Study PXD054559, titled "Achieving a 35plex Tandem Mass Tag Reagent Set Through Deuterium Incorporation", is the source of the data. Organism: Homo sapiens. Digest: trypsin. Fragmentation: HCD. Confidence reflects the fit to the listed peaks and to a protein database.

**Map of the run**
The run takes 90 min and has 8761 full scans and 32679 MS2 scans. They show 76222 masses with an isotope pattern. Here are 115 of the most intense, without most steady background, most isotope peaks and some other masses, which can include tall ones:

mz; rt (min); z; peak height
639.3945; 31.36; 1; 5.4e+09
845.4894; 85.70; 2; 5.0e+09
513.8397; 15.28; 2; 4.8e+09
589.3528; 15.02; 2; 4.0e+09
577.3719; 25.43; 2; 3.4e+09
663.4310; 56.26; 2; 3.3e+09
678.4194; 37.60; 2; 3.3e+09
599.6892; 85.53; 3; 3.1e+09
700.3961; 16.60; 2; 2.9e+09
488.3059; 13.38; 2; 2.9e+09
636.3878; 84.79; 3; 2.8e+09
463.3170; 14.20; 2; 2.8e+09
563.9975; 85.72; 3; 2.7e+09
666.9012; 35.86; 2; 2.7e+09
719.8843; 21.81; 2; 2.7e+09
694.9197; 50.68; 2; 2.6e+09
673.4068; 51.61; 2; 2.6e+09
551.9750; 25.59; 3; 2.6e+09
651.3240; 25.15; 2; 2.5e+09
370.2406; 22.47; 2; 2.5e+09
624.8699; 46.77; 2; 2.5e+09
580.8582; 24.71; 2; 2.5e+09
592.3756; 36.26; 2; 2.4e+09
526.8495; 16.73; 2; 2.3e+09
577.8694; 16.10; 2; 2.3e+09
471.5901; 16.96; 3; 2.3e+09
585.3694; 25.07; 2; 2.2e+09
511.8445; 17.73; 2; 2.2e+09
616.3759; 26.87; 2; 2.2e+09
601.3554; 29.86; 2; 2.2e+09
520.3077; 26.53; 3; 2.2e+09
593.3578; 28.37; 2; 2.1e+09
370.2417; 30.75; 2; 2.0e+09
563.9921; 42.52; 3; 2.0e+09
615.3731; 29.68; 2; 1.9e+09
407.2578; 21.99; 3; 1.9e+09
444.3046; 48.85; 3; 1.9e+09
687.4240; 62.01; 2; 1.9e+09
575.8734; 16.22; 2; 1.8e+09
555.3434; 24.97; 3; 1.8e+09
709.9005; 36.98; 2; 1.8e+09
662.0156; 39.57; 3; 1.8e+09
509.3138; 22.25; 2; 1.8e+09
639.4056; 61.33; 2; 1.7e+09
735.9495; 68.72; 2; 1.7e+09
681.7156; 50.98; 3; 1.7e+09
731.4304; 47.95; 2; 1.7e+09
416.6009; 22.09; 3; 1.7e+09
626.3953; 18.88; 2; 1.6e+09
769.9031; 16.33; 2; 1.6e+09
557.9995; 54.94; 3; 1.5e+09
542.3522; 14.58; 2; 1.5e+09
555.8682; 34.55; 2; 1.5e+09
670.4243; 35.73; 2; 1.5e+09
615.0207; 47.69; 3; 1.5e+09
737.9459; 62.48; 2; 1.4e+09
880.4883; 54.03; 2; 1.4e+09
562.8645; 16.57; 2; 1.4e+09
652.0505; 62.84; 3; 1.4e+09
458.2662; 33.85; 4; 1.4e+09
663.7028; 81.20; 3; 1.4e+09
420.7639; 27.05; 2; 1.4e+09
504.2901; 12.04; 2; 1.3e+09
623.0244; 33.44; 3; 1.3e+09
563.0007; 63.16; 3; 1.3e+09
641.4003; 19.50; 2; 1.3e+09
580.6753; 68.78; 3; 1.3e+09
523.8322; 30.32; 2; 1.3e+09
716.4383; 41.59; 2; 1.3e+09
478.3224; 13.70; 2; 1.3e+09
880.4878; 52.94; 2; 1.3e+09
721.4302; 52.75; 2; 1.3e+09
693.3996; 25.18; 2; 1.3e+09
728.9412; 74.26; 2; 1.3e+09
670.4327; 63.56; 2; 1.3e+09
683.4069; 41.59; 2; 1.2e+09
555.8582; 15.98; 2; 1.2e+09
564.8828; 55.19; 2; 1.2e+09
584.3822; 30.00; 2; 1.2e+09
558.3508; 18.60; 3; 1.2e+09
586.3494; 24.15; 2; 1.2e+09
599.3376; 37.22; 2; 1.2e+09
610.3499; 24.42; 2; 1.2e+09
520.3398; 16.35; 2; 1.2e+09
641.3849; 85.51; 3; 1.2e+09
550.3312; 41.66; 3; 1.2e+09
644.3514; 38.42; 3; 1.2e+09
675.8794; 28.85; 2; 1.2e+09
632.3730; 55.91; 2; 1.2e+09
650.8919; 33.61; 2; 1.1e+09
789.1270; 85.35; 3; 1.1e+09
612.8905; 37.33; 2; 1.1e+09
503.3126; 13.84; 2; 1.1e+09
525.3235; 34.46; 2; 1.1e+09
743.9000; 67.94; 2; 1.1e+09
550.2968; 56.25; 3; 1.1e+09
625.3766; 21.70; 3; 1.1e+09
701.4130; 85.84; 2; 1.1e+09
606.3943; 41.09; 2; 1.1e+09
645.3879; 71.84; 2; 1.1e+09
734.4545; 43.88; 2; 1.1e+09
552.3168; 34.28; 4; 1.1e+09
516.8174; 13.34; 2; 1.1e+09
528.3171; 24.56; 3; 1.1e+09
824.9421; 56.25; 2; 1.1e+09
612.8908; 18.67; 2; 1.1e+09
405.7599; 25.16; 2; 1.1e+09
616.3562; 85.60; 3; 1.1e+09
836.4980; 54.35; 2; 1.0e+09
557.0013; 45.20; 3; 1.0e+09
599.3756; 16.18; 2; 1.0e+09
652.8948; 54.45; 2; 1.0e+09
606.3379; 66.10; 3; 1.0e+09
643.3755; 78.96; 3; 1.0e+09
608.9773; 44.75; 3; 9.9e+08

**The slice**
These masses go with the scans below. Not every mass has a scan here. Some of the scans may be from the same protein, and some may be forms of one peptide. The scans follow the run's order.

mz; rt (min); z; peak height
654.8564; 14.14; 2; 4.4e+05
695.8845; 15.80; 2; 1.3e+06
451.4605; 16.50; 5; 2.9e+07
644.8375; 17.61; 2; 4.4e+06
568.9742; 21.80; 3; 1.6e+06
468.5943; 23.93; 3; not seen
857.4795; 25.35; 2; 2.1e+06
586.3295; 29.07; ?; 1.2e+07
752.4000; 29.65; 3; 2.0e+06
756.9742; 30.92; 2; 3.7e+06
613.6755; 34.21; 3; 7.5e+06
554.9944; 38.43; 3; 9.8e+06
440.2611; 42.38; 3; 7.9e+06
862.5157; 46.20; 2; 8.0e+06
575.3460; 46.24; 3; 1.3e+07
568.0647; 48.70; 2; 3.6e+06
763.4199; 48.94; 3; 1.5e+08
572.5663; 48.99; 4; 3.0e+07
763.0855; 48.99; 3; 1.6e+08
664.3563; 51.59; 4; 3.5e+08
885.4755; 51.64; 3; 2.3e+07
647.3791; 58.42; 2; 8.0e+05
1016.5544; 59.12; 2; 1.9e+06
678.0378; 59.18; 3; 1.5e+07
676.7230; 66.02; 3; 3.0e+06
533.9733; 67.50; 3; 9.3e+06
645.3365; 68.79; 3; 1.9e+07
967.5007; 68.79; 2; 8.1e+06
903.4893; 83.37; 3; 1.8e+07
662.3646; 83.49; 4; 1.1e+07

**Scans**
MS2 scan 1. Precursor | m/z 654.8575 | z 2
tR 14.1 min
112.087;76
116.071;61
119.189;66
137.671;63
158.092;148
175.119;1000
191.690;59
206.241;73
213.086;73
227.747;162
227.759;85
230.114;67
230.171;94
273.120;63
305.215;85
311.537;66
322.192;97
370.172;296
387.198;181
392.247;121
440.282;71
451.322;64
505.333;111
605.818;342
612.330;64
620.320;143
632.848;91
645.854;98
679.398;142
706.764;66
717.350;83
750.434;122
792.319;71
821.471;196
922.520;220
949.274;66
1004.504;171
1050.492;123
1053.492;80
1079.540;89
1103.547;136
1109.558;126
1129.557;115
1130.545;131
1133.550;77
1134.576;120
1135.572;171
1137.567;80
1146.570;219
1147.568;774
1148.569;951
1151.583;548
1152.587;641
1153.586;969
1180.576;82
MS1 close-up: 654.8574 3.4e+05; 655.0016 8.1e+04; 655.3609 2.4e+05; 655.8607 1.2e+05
Peptide: [TMTpro]-SISSAATPDR
Posterior probability: 0.99
Next best: none
Source protein: MAP/microtubule affinity-regulating kinase 3 (MARK3, P27448)
Ion assignments: 112.087 immonium R-NH3; 158.092 y1-NH3; 175.119 y1; 230.114 int. SAA; 273.120 y2-NH3; 305.215 cleaved tag; 370.172 y3-NH3; 387.198 y3; 392.247 b1; 505.333 b2; 645.854 precursor-H2O++; 679.398 b4; 717.350 y7; 750.434 b5; 821.471 b6; 922.520 b7

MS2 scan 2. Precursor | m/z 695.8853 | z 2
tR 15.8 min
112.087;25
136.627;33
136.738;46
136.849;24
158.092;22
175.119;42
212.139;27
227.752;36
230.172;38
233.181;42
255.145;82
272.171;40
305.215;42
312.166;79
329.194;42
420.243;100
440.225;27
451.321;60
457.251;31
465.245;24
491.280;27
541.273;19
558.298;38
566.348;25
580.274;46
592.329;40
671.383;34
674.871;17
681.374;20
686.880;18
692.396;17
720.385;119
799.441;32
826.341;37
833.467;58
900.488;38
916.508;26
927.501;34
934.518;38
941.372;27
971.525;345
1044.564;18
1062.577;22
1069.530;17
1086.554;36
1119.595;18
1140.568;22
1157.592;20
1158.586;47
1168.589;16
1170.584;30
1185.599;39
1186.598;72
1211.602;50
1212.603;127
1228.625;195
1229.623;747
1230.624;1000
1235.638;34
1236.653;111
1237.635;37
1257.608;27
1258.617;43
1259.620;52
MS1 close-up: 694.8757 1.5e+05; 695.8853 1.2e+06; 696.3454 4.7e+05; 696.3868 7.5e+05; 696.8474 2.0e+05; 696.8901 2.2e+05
Peptide: [TMTpro]-DATQITQGPR
Posterior probability: 0.99
Next best: none
Source protein: Neural cell adhesion molecule L1 (L1CAM, P32004)
Ion assignments: 112.087 immonium R-NH3; 158.092 y1-NH3; 175.119 y1; 255.145 y2-NH3; 272.171 y2; 305.215 cleaved tag; 312.166 y3-NH3; 329.194 y3; 420.243 b1; 440.225 y4-NH3; 457.251 y4; 491.280 b2; 541.273 y5-NH3; 558.298 y5; 592.329 b3; 671.383 y6; 686.880 precursor-H2O++; 720.385 b4; 799.441 y7; 833.467 b5; 900.488 y8; 916.508 b6-H2O; 934.518 b6; 971.525 y9; 1044.564 b7-H2O; 1062.577 b7; 1119.595 b8

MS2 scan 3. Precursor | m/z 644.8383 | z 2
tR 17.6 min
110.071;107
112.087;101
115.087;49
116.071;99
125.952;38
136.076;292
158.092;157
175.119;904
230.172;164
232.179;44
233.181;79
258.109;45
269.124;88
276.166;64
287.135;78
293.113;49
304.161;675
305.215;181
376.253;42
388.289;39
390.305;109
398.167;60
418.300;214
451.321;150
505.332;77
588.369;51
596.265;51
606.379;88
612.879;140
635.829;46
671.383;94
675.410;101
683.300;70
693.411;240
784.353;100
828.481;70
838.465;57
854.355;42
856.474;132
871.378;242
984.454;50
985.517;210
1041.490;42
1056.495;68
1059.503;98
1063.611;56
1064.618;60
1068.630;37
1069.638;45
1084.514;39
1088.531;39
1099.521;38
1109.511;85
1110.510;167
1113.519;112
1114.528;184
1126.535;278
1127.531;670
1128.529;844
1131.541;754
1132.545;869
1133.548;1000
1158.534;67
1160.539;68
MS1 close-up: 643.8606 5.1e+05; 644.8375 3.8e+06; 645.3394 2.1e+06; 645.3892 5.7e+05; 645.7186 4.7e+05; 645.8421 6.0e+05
Peptide: [TMTpro]-ISTSYEER
Posterior probability: 0.99
Next best: none
Source protein: WD repeat-containing protein 7 (WDR7, Q9Y4E6)
Ion assignments: 112.087 immonium R-NH3; 136.076 immonium Y; 158.092 y1-NH3; 175.119 y1; 287.135 y2-NH3; 304.161 y2; 305.215 cleaved tag; 390.305 a1; 418.300 b1; 505.332 b2; 588.369 b3-H2O; 596.265 y4; 606.379 b3; 635.829 precursor-H2O++; 683.300 y5; 693.411 b4; 784.353 y6; 828.481 a5; 838.465 b5-H2O; 854.355 y7-NH3; 856.474 b5; 871.378 y7; 985.517 b6

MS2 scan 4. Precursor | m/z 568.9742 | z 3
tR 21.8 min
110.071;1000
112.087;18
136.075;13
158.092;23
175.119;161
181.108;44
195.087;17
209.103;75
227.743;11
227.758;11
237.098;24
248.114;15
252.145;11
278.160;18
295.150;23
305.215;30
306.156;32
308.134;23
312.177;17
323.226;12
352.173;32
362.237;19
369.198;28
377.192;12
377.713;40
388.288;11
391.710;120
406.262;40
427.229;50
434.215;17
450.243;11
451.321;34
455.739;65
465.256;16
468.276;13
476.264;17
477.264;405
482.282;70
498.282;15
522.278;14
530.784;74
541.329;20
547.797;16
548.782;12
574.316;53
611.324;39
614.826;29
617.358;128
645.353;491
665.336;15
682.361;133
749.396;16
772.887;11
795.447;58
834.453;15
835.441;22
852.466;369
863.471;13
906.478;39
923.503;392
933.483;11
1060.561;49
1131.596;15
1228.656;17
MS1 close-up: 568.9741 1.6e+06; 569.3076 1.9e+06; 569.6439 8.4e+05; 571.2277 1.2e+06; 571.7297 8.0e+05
Peptide: [TMTpro]-GDPAHAGLAELGHR
Posterior probability: 0.99
Next best: none
Source protein: Pre-B-cell leukemia transcription factor-interacting protein 1 (PBXIP1, Q96AQ6)
Ion assignments: 110.071 immonium H; 112.087 immonium R-NH3; 158.092 y1-NH3; 175.119 y1; 181.108 int. AH-CO; 195.087 int. GH; 209.103 int. AH; 295.150 y2-NH3; 305.215 cleaved tag; 306.156 int. PAH; 312.177 y2; 352.173 y3-NH3; 362.237 b1; 369.198 y3; 377.192 int. PAHA; 391.710 b5++; 427.229 b6++; 434.215 int. PAHAG; 455.739 b7++; 465.256 y4-NH3; 477.264 b2; 482.282 y4; 522.278 y10-NH3++; 530.784 y10++; 547.797 b9++; 574.316 b3; 611.324 y5; 614.826 y12++; 617.358 a4; 645.353 b4; 665.336 y6-NH3; 682.361 y6; 795.447 y7; 834.453 y8-H2O; 835.441 b6-H2O; 852.466 y8; 906.478 y9-NH3; 923.503 y9; 1060.561 y10; 1131.596 y11; 1228.656 y12

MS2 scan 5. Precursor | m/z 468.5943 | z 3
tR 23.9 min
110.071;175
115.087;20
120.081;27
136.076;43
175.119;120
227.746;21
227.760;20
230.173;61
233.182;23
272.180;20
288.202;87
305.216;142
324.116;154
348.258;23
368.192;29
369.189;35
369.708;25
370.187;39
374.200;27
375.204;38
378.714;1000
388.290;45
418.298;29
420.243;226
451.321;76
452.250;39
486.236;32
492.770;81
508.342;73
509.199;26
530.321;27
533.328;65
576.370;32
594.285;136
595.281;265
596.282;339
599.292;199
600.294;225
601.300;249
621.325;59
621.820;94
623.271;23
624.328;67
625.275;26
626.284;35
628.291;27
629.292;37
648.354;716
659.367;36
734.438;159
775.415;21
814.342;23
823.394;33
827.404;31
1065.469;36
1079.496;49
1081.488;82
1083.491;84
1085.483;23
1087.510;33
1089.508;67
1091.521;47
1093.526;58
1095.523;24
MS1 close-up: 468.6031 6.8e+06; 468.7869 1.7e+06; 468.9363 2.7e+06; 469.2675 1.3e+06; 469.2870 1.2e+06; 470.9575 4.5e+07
Peptide: [TMTpro]-DIDPEGK[TMTpro] and a sodium ion in place of a proton (+21.982 Da), position not fixed by the fragments
Posterior probability: 0.90
Next best: none
Source protein: DNA-directed RNA polymerases I, II, and III subunit RPABC3 (POLR2H, P52434)
Ion assignments: 305.216 cleaved tag; 369.708 y4-H2O++; 378.714 y4++; 420.243 b1; 451.321 y1; 492.770 y6++; 508.342 y2; 533.328 b2; 648.354 b3; 659.367 y3

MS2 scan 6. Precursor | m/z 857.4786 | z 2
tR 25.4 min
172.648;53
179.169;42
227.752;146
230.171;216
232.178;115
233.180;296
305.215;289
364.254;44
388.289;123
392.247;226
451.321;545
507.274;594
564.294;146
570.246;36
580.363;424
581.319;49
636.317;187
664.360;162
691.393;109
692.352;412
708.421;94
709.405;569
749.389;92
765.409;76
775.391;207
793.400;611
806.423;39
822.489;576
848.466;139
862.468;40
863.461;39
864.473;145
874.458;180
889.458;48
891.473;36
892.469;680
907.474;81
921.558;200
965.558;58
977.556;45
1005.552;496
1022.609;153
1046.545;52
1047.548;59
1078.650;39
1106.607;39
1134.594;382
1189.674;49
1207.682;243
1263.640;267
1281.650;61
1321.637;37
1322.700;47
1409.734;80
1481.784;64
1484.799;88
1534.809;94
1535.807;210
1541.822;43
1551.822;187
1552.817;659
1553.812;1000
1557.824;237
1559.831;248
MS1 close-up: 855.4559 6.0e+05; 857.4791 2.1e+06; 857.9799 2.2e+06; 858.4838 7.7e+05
Peptide: [TMTpro]-SDELGTVQEK[TMTpro]
Posterior probability: 0.50
Next best: [TMTpro]-SEDLGTVQEK[TMTpro] (prob. 0.25); anything else (prob. 0.25)
Two adjacent residues could be the other way round.
Ion assignments for the leading candidate: 305.215 cleaved tag; 364.254 a1; 392.247 b1; 451.321 y1; 507.274 b2; 580.363 y2; 636.317 b3; 691.393 y3-NH3; 708.421 y3; 806.423 b5; 889.458 b6-H2O; 907.474 b6; 965.558 y6; 1078.650 y7; 1106.607 a8; 1134.594 b8; 1189.674 y8-H2O; 1207.682 y8; 1263.640 b9

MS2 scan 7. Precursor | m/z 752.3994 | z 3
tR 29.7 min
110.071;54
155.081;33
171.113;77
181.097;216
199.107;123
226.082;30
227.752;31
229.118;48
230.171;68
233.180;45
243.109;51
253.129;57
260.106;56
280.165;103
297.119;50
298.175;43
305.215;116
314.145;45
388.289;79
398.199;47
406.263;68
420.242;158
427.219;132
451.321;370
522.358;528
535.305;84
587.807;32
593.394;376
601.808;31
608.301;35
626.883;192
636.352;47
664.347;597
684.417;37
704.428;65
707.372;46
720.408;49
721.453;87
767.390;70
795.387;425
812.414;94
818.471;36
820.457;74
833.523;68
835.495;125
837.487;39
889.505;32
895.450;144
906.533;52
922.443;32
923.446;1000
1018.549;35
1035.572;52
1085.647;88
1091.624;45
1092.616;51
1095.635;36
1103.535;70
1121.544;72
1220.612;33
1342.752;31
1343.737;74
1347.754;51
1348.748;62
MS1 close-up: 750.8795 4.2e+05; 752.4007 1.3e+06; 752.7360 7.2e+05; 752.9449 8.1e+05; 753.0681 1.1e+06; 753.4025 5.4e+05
Peptide: [TMTpro]-TEEMQPTVEANQAAK[TMTpro]
Posterior probability: 0.99
Next best: none
Source protein: Intermembrane lipid transfer protein VPS13B (VPS13B, Q7Z7G8)
Ion assignments: 171.113 int. PT-CO; 181.097 int. PT-H2O; 199.107 int. PT; 229.118 int. VE; 243.109 int. NQ; 260.106 int. MQ; 280.165 int. PTV-H2O; 298.175 int. PTV; 305.215 cleaved tag; 314.145 int. ANQ; 406.263 b1; 427.219 int. PTVE; 451.321 y1; 522.358 y2; 535.305 b2; 593.394 y3; 636.352 a3; 664.347 b3; 704.428 y4-NH3; 721.453 y4; 767.390 a4; 795.387 b4; 818.471 y5-NH3; 835.495 y5; 889.505 y6-NH3; 895.450 a5; 906.533 y6; 923.446 b5; 1018.549 y7-NH3; 1035.572 y7; 1103.535 b7-H2O; 1121.544 b7; 1220.612 b8

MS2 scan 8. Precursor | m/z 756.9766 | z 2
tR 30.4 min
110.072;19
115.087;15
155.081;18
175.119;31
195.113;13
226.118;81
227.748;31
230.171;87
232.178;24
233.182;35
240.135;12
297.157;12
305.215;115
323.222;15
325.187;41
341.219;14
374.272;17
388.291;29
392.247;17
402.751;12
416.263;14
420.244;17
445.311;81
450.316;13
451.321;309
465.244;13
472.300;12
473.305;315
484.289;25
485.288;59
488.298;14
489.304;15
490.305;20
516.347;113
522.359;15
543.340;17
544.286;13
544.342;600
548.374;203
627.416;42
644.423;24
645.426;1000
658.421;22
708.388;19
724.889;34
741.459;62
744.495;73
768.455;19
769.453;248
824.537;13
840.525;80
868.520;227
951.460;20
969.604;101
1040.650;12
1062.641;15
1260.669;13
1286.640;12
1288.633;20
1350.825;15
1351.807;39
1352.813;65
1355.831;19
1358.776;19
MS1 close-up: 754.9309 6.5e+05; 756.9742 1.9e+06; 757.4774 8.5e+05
Peptide: [TMTpro]-PAAPQVPPK[TMTpro]
Posterior probability: 0.99
Next best: none
Source protein: CD2-associated protein (CD2AP, Q9Y5K6)
Ion assignments: 195.113 int. PP; 226.118 int. PQ; 240.135 int. AAP; 297.157 int. APQ; 305.215 cleaved tag; 325.187 int. PQV; 374.272 a1; 445.311 a2; 451.321 y1; 473.305 b2; 516.347 a3; 544.342 b3; 548.374 y2; 627.416 y3-H2O; 645.426 y3; 741.459 a5; 744.495 y4; 769.453 b5; 840.525 a6; 868.520 b6; 969.604 y6; 1040.650 y7

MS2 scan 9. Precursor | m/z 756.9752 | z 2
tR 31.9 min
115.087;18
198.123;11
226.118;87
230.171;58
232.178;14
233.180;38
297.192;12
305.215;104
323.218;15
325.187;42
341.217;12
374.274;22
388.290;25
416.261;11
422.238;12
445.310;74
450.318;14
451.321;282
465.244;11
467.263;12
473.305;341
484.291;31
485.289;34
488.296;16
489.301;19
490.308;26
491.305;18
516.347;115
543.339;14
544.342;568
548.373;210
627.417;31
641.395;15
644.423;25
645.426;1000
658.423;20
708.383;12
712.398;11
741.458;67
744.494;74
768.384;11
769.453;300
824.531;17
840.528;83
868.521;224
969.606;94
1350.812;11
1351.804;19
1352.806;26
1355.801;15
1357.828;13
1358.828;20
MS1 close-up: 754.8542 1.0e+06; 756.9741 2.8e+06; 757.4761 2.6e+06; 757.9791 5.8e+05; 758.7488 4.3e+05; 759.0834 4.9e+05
The same precursor as scan 8, but 2 min later. Shared peaks include scan 8's b3, b5, b6, y1, y2, y3, y4 and y6.
Peptide: [TMTpro]-PAAPQVPPK[TMTpro]
Posterior probability: 0.99
Next best: none
Source protein: CD2-associated protein (CD2AP, Q9Y5K6)
Ion assignments: 198.123 int. PQ-CO; 226.118 int. PQ; 305.215 cleaved tag; 325.187 int. PQV; 374.274 a1; 422.238 int. PQVP; 445.310 a2; 451.321 y1; 473.305 b2; 516.347 a3; 544.342 b3; 548.373 y2; 627.417 y3-H2O; 641.395 b4; 645.426 y3; 741.458 a5; 744.494 y4; 769.453 b5; 840.528 a6; 868.521 b6; 969.606 y6

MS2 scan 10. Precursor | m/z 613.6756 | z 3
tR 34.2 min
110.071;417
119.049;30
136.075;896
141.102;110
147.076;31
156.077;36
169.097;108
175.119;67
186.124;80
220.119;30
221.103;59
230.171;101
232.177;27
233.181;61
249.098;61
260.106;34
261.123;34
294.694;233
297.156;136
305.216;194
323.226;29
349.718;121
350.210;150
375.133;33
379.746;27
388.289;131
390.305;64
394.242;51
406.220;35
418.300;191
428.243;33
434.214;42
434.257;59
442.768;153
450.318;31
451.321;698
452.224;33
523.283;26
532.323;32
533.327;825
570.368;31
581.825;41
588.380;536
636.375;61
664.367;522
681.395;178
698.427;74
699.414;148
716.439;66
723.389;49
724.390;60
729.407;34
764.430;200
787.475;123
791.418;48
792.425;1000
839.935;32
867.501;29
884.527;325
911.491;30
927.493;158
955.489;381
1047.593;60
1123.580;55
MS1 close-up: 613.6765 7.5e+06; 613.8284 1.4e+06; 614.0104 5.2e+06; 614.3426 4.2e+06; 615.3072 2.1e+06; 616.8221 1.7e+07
Peptide: [TMTpro]-IDMQYPAQHK[TMTpro]
Posterior probability: 0.99
Next best: none
Source protein: Intermembrane lipid transfer protein VPS13B (VPS13B, Q7Z7G8)
Ion assignments: 110.071 immonium H; 136.075 immonium Y; 141.102 int. PA-CO; 169.097 int. PA; 260.106 int. MQ; 261.123 int. YP; 294.694 y2++; 297.156 int. PAQ; 305.216 cleaved tag; 350.210 y3-NH3++; 375.133 int. DMQ; 390.305 a1; 394.242 y4++; 418.300 b1; 434.214 int. PAQH; 434.257 y5-NH3++; 442.768 y5++; 451.321 y1; 533.327 b2; 570.368 y2-H2O; 588.380 y2; 636.375 a3; 664.367 b3; 698.427 y3-H2O; 699.414 y3-NH3; 716.439 y3; 764.430 a4; 787.475 y4; 792.425 b4; 867.501 y5-NH3; 884.527 y5; 927.493 a5; 955.489 b5; 1047.593 y6; 1123.580 b7

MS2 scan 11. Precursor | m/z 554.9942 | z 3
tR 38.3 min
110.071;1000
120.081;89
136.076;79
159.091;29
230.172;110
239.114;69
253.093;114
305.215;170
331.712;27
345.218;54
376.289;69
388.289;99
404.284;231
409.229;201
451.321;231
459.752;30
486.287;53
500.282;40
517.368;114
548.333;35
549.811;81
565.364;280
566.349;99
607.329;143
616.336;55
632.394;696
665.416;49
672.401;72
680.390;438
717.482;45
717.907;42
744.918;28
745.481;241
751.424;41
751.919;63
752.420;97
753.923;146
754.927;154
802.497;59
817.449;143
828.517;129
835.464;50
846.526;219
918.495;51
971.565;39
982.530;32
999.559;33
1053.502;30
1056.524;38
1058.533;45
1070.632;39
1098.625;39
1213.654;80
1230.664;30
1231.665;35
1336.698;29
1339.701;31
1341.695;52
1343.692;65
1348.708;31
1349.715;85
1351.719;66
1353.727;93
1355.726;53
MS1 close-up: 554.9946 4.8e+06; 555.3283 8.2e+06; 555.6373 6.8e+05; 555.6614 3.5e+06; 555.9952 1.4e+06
Peptide: [TMTpro]-VIDLTHDNK[TMTpro]
Posterior probability: 0.99
Next best: none
Source protein: Ubiquitin carboxyl-terminal hydrolase 28 (USP28, Q96RU2)
Ion assignments: 110.071 immonium H; 239.114 int. TH; 253.093 int. HD; 305.215 cleaved tag; 376.289 a1; 404.284 b1; 409.229 y4++; 451.321 y1; 459.752 y5++; 517.368 b2; 548.333 y2-NH3; 549.811 b7++; 565.364 y2; 632.394 b3; 680.390 y3; 717.482 a4; 745.481 b4; 817.449 y4; 828.517 b5-H2O; 846.526 b5; 918.495 y5
Likely interfering peptide: [TMTpro]-RVEYFVDK[TMTpro] (3+), giving 566.349 y2; 665.416 y3; 999.559 b5; 1098.625 b6; 1213.654 b7

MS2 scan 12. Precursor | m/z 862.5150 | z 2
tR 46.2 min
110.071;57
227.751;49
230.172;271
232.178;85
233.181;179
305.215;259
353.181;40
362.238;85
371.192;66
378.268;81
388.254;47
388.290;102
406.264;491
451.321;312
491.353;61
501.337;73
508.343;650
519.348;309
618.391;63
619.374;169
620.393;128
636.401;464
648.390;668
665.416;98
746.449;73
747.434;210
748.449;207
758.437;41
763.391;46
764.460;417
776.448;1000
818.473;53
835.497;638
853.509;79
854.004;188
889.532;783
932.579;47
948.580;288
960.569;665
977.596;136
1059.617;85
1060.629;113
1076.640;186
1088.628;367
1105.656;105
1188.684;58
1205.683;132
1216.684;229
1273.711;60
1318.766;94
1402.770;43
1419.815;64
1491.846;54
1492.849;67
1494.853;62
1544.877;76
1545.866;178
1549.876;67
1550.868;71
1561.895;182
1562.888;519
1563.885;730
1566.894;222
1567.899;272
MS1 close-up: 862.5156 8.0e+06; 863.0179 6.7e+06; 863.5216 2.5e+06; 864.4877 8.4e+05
Peptide: [TMTpro]-TLEQLAQQGK[TMTpro]
Posterior probability: 0.99
Next best: none
Source protein: Homologous-pairing protein 2 homolog (PSMC3IP, Q9P2W1)
Ion assignments: 305.215 cleaved tag; 353.181 int. LEQ-H2O; 371.192 int. LEQ; 378.268 a1; 406.264 b1; 451.321 y1; 491.353 a2; 501.337 b2-H2O; 508.343 y2; 519.348 b2; 618.391 y3-H2O; 619.374 y3-NH3; 620.393 a3; 636.401 y3; 648.390 b3; 746.449 y4-H2O; 747.434 y4-NH3; 748.449 a4; 758.437 b4-H2O; 764.460 y4; 776.448 b4; 818.473 y5-NH3; 835.497 y5; 853.509 precursor-H2O++; 854.004 precursor-NH3++; 889.532 b5; 932.579 a6; 948.580 y6; 960.569 b6; 1059.617 y7-NH3; 1060.629 a7; 1076.640 y7; 1088.628 b7; 1205.683 y8; 1216.684 b8; 1273.711 b9; 1318.766 y9

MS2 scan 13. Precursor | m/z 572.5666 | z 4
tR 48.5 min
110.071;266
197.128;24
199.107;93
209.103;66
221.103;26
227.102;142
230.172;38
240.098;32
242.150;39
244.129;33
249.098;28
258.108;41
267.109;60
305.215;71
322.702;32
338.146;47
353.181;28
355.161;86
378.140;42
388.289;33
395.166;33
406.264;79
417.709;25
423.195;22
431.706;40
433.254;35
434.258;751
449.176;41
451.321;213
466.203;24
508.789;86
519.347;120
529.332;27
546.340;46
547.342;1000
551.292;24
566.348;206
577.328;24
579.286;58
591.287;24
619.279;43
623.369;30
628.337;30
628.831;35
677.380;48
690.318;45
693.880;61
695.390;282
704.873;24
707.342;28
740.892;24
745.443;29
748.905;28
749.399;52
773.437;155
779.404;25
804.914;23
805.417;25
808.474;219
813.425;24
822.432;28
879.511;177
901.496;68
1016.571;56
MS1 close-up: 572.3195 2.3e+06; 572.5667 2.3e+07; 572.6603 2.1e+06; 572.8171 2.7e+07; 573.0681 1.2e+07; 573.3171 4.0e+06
Peptide: [TMTpro]-ELPEQLQEHAIEDK[TMTpro]
Posterior probability: 0.99
Next best: none
Source protein: Scaffold attachment factor B1 (SAFB, Q15424)
Ion assignments: 110.071 immonium H; 199.107 int. PE-CO; 209.103 int. HA; 227.102 int. PE; 240.098 int. EQ-H2O; 242.150 int. QL; 249.098 int. EH-H2O; 258.108 int. EQ; 267.109 int. EH; 305.215 cleaved tag; 338.146 int. EHA; 355.161 int. PEQ; 395.166 int. QEH; 406.264 a1; 434.258 b1; 451.321 y1; 466.203 int. QEHA; 508.789 y6++; 519.347 a2; 529.332 b2-H2O; 547.342 b2; 566.348 y2; 628.337 y8-H2O++; 628.831 y8-NH3++; 677.380 y3-H2O; 693.880 y9++; 695.390 y3; 704.873 b9++; 745.443 a4; 748.905 y10-H2O++; 749.399 y10-NH3++; 773.437 b4; 808.474 y4; 813.425 y11-H2O++; 822.432 y11++; 879.511 y5; 901.496 b5; 1016.571 y6

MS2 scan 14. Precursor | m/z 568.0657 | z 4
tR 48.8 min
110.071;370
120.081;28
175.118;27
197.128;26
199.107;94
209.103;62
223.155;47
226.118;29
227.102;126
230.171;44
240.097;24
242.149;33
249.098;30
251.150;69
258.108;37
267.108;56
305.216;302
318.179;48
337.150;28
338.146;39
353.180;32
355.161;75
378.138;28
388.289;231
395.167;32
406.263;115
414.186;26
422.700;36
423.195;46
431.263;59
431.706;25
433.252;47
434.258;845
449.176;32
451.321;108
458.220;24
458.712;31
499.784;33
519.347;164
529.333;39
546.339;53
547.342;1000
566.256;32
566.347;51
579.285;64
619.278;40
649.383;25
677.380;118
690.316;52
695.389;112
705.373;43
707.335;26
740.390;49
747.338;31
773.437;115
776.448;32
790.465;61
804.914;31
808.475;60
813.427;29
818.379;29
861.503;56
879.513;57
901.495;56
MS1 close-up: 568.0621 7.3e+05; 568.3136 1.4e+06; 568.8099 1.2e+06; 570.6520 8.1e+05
Peptide: no peptide assigned

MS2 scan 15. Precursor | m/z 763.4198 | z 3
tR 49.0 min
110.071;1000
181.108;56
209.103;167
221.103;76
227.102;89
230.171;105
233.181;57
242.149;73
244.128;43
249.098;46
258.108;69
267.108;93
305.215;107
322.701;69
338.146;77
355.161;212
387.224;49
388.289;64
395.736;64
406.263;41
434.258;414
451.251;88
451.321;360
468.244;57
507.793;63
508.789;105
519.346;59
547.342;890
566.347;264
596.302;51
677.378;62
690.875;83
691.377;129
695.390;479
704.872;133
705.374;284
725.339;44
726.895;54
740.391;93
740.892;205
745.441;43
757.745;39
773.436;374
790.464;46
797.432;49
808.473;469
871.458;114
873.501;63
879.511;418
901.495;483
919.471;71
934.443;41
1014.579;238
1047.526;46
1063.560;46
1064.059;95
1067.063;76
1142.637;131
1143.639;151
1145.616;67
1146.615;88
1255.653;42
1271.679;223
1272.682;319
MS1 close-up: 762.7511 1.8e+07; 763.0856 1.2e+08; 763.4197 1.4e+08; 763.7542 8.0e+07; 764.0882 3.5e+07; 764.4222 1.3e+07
Peptide: [TMTpro]-ELPEQLQEHAIEDK[TMTpro] selected as M+1
Posterior probability: 0.90
Next best: none
Source protein: Scaffold attachment factor B1 (SAFB, Q15424)
Ion assignments: 110.071 immonium H; 181.108 int. HA-CO; 209.103 int. HA; 227.102 int. PE; 242.149 int. QL; 249.098 int. EH-H2O; 258.108 int. EQ; 267.108 int. EH; 305.215 cleaved tag; 338.146 int. EHA; 355.161 int. PEQ; 395.736 y4-H2O++; 406.263 a1; 434.258 b1; 451.321 y1; 468.244 int. LPEQ; 508.789 y6++; 519.346 a2; 547.342 b2; 566.347 y2; 596.302 int. PEQLQ; 677.378 y3-H2O; 695.390 y3; 704.872 b9++; 705.374 b9++ isotope; 740.391 b10++; 740.892 b10++ isotope; 745.441 a4; 773.436 b4; 790.464 y4-H2O; 808.473 y4; 873.501 a5; 879.511 y5; 901.495 b5; 1014.579 b6; 1142.637 b7; 1143.639 b7 isotope; 1145.616 y7; 1146.615 y7 isotope; 1255.653 y8-H2O; 1271.679 b8; 1272.682 b8 isotope

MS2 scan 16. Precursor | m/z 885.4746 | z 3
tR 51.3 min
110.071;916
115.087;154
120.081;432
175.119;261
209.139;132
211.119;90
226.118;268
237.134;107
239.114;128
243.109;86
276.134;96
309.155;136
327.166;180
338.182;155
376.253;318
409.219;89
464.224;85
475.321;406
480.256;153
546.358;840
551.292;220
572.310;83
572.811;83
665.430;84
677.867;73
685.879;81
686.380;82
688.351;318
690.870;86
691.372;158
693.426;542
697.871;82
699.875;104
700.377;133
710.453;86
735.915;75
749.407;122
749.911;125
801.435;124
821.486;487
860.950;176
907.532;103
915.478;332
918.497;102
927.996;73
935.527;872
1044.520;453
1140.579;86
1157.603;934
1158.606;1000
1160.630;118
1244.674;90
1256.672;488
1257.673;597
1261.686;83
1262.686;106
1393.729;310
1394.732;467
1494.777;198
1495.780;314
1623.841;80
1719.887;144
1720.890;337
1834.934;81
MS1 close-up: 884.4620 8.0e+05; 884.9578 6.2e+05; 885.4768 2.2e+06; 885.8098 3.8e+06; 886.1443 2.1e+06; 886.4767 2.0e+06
Peptide: [TMTpro]-AVAFQNPQTHVIENLHAAAYR
Posterior probability: 0.99
Next best: none
Source protein: Cytochrome b-c1 complex subunit 2, mitochondrial (UQCRC2, P22695)
Ion assignments: 110.071 immonium H; 120.081 immonium F; 175.119 y1; 209.139 int. HV-CO; 211.119 int. TH-CO; 226.118 int. PQ; 237.134 int. HV; 239.114 int. TH; 243.109 int. QN; 276.134 int. FQ; 309.155 int. PQT-H2O; 327.166 int. PQT; 338.182 y2; 376.253 b1; 409.219 y3; 464.224 int. PQTH; 475.321 b2; 480.256 y4; 546.358 b3; 551.292 y5; 665.430 a4; 688.351 y6; 690.870 b10-H2O++; 693.426 b4; 699.875 b10++; 700.377 b10++ isotope; 749.407 b11++; 749.911 b11++ isotope; 801.435 y7; 821.486 b5; 907.532 a6; 915.478 y8; 918.497 b6-NH3; 935.527 b6; 1044.520 y9; 1140.579 y10-NH3; 1157.603 y10; 1158.606 y10 isotope; 1160.630 b8; 1256.672 y11; 1257.673 y11 isotope; 1261.686 b9; 1262.686 b9 isotope; 1393.729 y12; 1394.732 y12 isotope; 1494.777 y13; 1495.780 y13 isotope; 1719.887 y15

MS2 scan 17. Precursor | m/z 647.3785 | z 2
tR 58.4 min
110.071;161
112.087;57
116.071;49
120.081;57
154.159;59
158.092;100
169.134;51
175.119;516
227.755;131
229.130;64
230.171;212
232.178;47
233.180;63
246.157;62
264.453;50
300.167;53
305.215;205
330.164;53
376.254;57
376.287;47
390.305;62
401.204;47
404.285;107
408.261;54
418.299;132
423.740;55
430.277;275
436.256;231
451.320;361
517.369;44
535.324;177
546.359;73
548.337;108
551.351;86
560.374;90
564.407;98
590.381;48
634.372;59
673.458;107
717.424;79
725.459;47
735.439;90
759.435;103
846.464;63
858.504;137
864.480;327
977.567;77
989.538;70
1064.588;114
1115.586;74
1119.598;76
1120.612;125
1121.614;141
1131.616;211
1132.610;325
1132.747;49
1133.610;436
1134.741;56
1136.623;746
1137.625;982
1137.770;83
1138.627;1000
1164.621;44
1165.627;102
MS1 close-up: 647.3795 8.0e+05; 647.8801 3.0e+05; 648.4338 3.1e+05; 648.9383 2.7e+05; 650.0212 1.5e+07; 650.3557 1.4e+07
Peptide: [TMTpro]-MVLSELAAR
Posterior probability: 0.99
Next best: none
Source protein: Uncharacterized protein CXorf38 (CXorf38, Q8TB03)
Ion assignments: 112.087 immonium R-NH3; 158.092 y1-NH3; 175.119 y1; 229.130 y2-NH3; 246.157 y2; 300.167 y3-NH3; 305.215 cleaved tag; 330.164 int. LSE; 401.204 int. SELA; 408.261 a1; 430.277 y4; 436.256 b1; 535.324 b2; 717.424 b4-H2O; 735.439 b4; 759.435 y7; 846.464 b5-H2O; 858.504 y8; 864.480 b5; 977.567 b6

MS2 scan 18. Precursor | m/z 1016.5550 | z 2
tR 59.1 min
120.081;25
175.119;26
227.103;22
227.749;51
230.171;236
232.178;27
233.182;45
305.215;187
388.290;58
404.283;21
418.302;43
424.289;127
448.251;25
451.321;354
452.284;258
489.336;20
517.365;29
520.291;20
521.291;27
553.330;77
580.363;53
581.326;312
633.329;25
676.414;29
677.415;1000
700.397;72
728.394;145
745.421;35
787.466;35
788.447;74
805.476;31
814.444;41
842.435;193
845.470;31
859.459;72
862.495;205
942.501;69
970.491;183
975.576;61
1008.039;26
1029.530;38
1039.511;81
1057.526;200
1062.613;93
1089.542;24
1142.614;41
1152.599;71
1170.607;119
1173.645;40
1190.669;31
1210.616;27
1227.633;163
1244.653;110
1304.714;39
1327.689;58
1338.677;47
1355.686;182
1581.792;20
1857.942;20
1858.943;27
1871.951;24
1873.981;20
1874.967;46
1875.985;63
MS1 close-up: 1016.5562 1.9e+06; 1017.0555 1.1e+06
Peptide: [TMTpro]-FEFNQSLGQPEK[TMTpro]
Posterior probability: 0.99
Next best: none
Source protein: Ubiquitin carboxyl-terminal hydrolase 28 (USP28, Q96RU2)
Ion assignments: 120.081 immonium F; 227.103 int. PE; 305.215 cleaved tag; 424.289 a1; 451.321 y1; 452.284 b1; 553.330 a2; 580.363 y2; 581.326 b2; 677.415 y3; 700.397 a3; 728.394 b3; 787.466 y4-H2O; 788.447 y4-NH3; 805.476 y4; 814.444 a4; 842.435 b4; 845.470 y5-NH3; 862.495 y5; 942.501 a5; 970.491 b5; 975.576 y6; 1008.039 precursor-NH3++; 1029.530 a6; 1039.511 b6-H2O; 1057.526 b6; 1062.613 y7; 1142.614 a7; 1152.599 b7-H2O; 1170.607 b7; 1173.645 y8-NH3; 1190.669 y8; 1210.616 b8-NH3; 1227.633 b8; 1304.714 y9; 1327.689 a9; 1355.686 b9; 1581.792 b11

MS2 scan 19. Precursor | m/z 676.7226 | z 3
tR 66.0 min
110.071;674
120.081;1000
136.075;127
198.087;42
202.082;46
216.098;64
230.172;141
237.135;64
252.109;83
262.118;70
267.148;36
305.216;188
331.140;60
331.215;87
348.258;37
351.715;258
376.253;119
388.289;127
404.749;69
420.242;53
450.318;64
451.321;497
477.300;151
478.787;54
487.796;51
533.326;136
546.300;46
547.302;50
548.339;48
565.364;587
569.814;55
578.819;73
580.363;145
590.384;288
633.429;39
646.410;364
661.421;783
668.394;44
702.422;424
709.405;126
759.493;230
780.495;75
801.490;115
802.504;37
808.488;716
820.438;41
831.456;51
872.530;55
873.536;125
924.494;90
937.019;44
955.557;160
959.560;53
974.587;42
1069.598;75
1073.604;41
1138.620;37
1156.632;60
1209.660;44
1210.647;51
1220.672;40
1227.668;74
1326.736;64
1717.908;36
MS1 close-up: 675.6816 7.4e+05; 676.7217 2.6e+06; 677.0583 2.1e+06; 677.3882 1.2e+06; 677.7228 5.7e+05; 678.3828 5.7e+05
Peptide: [TMTpro]-ATLAFFNSAVHNK[TMTpro]
Posterior probability: 0.99
Next best: none
Source protein: Cullin-associated NEDD8-dissociated protein 2 (CAND2, O75155)
Ion assignments: 110.071 immonium H; 120.081 immonium F; 202.082 int. NS; 237.135 int. VH; 252.109 int. HN; 262.118 int. FN; 305.216 cleaved tag; 348.258 a1; 351.715 y3++; 376.253 b1; 451.321 y1; 477.300 b2; 548.339 y2-NH3; 565.364 y2; 590.384 b3; 633.429 a4; 661.421 b4; 702.422 y3; 780.495 a5; 801.490 y4; 808.488 b5; 872.530 y5; 955.557 b6; 959.560 y6; 1069.598 b7; 1073.604 y7; 1138.620 b8-H2O; 1156.632 b8; 1209.660 b9-H2O; 1210.647 b9-NH3; 1220.672 y8; 1227.668 b9; 1326.736 b10

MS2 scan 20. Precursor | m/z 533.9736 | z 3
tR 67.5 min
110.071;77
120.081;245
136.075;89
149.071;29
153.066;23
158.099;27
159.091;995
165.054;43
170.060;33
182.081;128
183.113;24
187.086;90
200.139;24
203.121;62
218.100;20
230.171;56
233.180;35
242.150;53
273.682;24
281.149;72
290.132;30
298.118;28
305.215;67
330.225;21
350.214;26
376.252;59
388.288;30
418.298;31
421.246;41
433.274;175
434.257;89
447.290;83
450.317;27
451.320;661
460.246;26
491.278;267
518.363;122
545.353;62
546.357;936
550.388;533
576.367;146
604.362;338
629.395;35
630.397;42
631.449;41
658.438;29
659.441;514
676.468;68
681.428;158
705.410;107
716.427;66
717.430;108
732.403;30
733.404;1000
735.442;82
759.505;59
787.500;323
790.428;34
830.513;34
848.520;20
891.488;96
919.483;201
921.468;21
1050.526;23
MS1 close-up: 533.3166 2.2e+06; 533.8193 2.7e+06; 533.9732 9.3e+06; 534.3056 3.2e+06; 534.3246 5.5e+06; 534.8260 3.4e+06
Peptide: [TMTpro]-EGIEWMVK[TMTpro]
Posterior probability: 0.99
Next best: none
Source protein: ADP-ribosylation factor-related protein 1 (ARFRP1, Q13795)
Ion assignments: 159.091 immonium W; 305.215 cleaved tag; 434.257 b1; 451.320 y1; 491.278 b2; 550.388 y2; 576.367 a3; 604.362 b3; 681.428 y3; 705.410 a4; 733.404 b4; 891.488 a5; 919.483 b5; 1050.526 b6

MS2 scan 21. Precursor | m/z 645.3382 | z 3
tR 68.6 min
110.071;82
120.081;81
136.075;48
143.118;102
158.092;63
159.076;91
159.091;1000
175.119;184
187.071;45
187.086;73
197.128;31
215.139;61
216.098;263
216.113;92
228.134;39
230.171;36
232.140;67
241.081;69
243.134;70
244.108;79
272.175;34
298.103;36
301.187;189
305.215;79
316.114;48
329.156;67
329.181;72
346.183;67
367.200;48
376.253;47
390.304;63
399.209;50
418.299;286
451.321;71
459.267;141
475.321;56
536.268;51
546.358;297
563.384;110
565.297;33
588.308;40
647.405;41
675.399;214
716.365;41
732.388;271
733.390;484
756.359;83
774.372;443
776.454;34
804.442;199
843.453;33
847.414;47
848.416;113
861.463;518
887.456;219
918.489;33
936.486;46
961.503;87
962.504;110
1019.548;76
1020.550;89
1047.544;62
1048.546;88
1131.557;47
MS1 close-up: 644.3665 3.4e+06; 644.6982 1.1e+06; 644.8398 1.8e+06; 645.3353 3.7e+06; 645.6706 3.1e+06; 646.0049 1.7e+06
Peptide: [TMTpro]-LQEEGWLEGELNGR
Posterior probability: 0.99
Next best: none
Source protein: CD2-associated protein (CD2AP, Q9Y5K6)
Ion assignments: 158.092 y1-NH3; 159.076 int. EG-CO; 159.091 immonium W; 175.119 y1; 187.071 int. EG; 215.139 int. LE-CO; 216.113 int. GW-CO; 228.134 int. LN; 232.140 y2; 243.134 int. LE; 244.108 int. GW; 298.103 int. EEG-H2O; 305.215 cleaved tag; 316.114 int. EEG; 329.156 y3-NH3; 346.183 y3; 390.304 a1; 418.299 b1; 459.267 y4; 546.358 b2; 588.308 y5; 647.405 a3; 675.399 b3; 756.359 y7-H2O; 774.372 y7; 804.442 b4; 843.453 b5-H2O; 861.463 b5; 887.456 y8; 1019.548 a6; 1020.550 a6 isotope; 1047.544 b6

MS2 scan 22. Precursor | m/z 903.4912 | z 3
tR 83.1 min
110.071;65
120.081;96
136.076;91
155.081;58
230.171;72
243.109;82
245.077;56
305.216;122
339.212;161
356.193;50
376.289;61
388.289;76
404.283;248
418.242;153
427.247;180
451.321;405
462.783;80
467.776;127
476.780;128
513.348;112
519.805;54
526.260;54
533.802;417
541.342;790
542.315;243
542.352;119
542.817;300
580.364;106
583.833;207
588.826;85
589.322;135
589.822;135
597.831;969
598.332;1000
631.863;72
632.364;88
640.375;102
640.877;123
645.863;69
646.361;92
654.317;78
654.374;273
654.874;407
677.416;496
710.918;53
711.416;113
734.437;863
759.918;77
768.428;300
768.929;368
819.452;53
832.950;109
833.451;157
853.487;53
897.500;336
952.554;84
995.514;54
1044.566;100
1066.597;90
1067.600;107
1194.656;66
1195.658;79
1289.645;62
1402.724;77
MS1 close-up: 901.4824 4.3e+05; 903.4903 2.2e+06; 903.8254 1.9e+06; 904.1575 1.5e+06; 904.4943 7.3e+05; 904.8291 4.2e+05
Peptide: [TMTpro]-VHPGGTVNQILDEFYGPEK[TMTpro]
Posterior probability: 0.99
Next best: none
Source protein: Intermembrane lipid transfer protein VPS13B (VPS13B, Q7Z7G8)
Ion assignments: 110.071 immonium H; 120.081 immonium F; 136.076 immonium Y; 155.081 int. PG; 243.109 int. NQ; 245.077 int. DE; 305.216 cleaved tag; 339.212 y3++; 356.193 int. NQI; 376.289 a1; 404.283 b1; 418.242 b6-H2O++; 427.247 b6++; 451.321 y1; 467.776 b7-H2O++; 476.780 b7++; 513.348 a2; 526.260 int. PGGTVN; 533.802 b8++; 541.342 b2; 580.364 y2; 588.826 b9-H2O++; 589.322 b9-NH3++; 589.822 b9-NH3++ isotope; 597.831 b9++; 598.332 b9++ isotope; 645.863 b10-NH3++; 646.361 b10-NH3++ isotope; 654.374 b10++; 654.874 b10++ isotope; 677.416 y3; 710.918 b11++; 734.437 y4; 759.918 b12-NH3++; 768.428 b12++; 768.929 b12++ isotope; 832.950 b13++; 833.451 b13++ isotope; 853.487 b6; 897.500 y5; 952.554 b7; 1044.566 y6; 1066.597 b8; 1067.600 b8 isotope; 1194.656 b9; 1195.658 b9 isotope

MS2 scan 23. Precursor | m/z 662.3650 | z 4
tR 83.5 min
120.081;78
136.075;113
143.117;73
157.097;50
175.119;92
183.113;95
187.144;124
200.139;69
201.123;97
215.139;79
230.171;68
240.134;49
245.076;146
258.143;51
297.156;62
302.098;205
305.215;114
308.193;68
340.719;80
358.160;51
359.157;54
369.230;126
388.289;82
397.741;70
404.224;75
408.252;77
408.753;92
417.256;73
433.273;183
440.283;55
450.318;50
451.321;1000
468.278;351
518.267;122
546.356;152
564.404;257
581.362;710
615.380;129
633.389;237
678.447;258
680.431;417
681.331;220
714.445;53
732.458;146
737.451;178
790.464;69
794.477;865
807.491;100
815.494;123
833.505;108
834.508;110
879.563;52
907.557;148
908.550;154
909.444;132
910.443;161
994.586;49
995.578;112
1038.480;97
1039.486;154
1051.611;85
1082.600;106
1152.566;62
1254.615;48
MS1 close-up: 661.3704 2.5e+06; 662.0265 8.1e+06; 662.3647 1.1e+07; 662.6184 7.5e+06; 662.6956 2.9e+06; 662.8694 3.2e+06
Peptide: [TMTpro]-YLVGGLSGVDEGLSSTENLK[TMTpro]
Posterior probability: 0.99
Next best: none
Source protein: Testis-expressed protein 10 (TEX10, Q9NXF1)
Ion assignments: 136.075 immonium Y; 157.097 int. VG; 183.113 int. LS-H2O; 201.123 int. LS; 240.134 int. GLS-H2O; 245.076 int. DE; 258.143 int. GLS; 302.098 int. DEG; 305.215 cleaved tag; 359.157 int. SGVD; 440.283 a1; 451.321 y1; 468.278 b1; 564.404 y2; 581.362 b2; 678.447 y3; 680.431 b3; 737.451 b4; 790.464 y4-NH3; 794.477 b5; 807.491 y4; 879.563 a6; 907.557 b6; 994.586 b7; 995.578 y6; 1051.611 b8; 1082.600 y7

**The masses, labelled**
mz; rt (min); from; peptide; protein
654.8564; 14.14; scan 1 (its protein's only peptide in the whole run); [TMTpro]-SISSAATPDR; MARK3 (rests on one peptide)
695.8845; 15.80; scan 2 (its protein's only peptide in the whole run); [TMTpro]-DATQITQGPR; L1CAM (rests on one peptide)
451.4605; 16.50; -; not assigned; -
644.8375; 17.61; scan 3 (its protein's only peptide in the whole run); [TMTpro]-ISTSYEER; WDR7 (rests on one peptide)
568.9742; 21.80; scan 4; [TMTpro]-GDPAHAGLAELGHR; PBXIP1
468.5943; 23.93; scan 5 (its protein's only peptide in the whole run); [TMTpro]-DIDPEGK[TMTpro] with a sodium ion in place of a proton (+21.982 Da); the site is not settled; POLR2H (rests on one peptide)
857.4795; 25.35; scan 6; [TMTpro]-SDELGTVQEK[TMTpro] (only a guess); -
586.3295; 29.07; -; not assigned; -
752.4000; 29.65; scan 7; [TMTpro]-TEEMQPTVEANQAAK[TMTpro]; VPS13B
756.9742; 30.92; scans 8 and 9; [TMTpro]-PAAPQVPPK[TMTpro]; CD2AP
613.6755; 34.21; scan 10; [TMTpro]-IDMQYPAQHK[TMTpro]; VPS13B
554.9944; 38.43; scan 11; [TMTpro]-VIDLTHDNK[TMTpro]; USP28
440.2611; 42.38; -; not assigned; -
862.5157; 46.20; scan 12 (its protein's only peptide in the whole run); [TMTpro]-TLEQLAQQGK[TMTpro]; PSMC3IP (rests on one peptide)
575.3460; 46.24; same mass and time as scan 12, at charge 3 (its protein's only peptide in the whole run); [TMTpro]-TLEQLAQQGK[TMTpro]; PSMC3IP (rests on one peptide)
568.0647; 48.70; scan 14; not assigned; -
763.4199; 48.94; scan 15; [TMTpro]-ELPEQLQEHAIEDK[TMTpro] selected as M+1; SAFB
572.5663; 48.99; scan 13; [TMTpro]-ELPEQLQEHAIEDK[TMTpro]; SAFB
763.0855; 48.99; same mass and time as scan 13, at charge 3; [TMTpro]-ELPEQLQEHAIEDK[TMTpro]; SAFB
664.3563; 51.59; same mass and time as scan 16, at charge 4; [TMTpro]-AVAFQNPQTHVIENLHAAAYR; UQCRC2
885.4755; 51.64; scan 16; [TMTpro]-AVAFQNPQTHVIENLHAAAYR; UQCRC2
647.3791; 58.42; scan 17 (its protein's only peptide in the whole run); [TMTpro]-MVLSELAAR; CXorf38 (rests on one peptide)
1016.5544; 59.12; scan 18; [TMTpro]-FEFNQSLGQPEK[TMTpro]; USP28
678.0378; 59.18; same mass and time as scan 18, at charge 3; [TMTpro]-FEFNQSLGQPEK[TMTpro]; USP28
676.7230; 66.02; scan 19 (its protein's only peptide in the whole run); [TMTpro]-ATLAFFNSAVHNK[TMTpro]; CAND2 (rests on one peptide)
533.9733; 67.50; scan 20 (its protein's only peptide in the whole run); [TMTpro]-EGIEWMVK[TMTpro]; ARFRP1 (rests on one peptide)
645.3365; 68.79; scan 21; [TMTpro]-LQEEGWLEGELNGR; CD2AP
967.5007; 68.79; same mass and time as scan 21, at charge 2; [TMTpro]-LQEEGWLEGELNGR; CD2AP
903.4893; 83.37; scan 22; [TMTpro]-VHPGGTVNQILDEFYGPEK[TMTpro]; VPS13B
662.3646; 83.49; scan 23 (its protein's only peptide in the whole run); [TMTpro]-YLVGGLSGVDEGLSSTENLK[TMTpro]; TEX10 (rests on one peptide)

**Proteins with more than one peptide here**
- Scans 7, 10 and 22: 3 peptides of Intermembrane lipid transfer protein VPS13B (VPS13B, Q7Z7G8). These scans cover residues 320-329, 1561-1575 and 2923-2941 of its 4022 residues.
- Scans 8, 9 and 21: 2 peptides of CD2-associated protein (CD2AP, Q9Y5K6). These scans cover residues 32-45 and 382-390 of its 639 residues.
- Scans 11 and 18: 2 peptides of Ubiquitin carboxyl-terminal hydrolase 28 (USP28, Q96RU2). These scans cover residues 91-99 and 370-381 of its 1077 residues.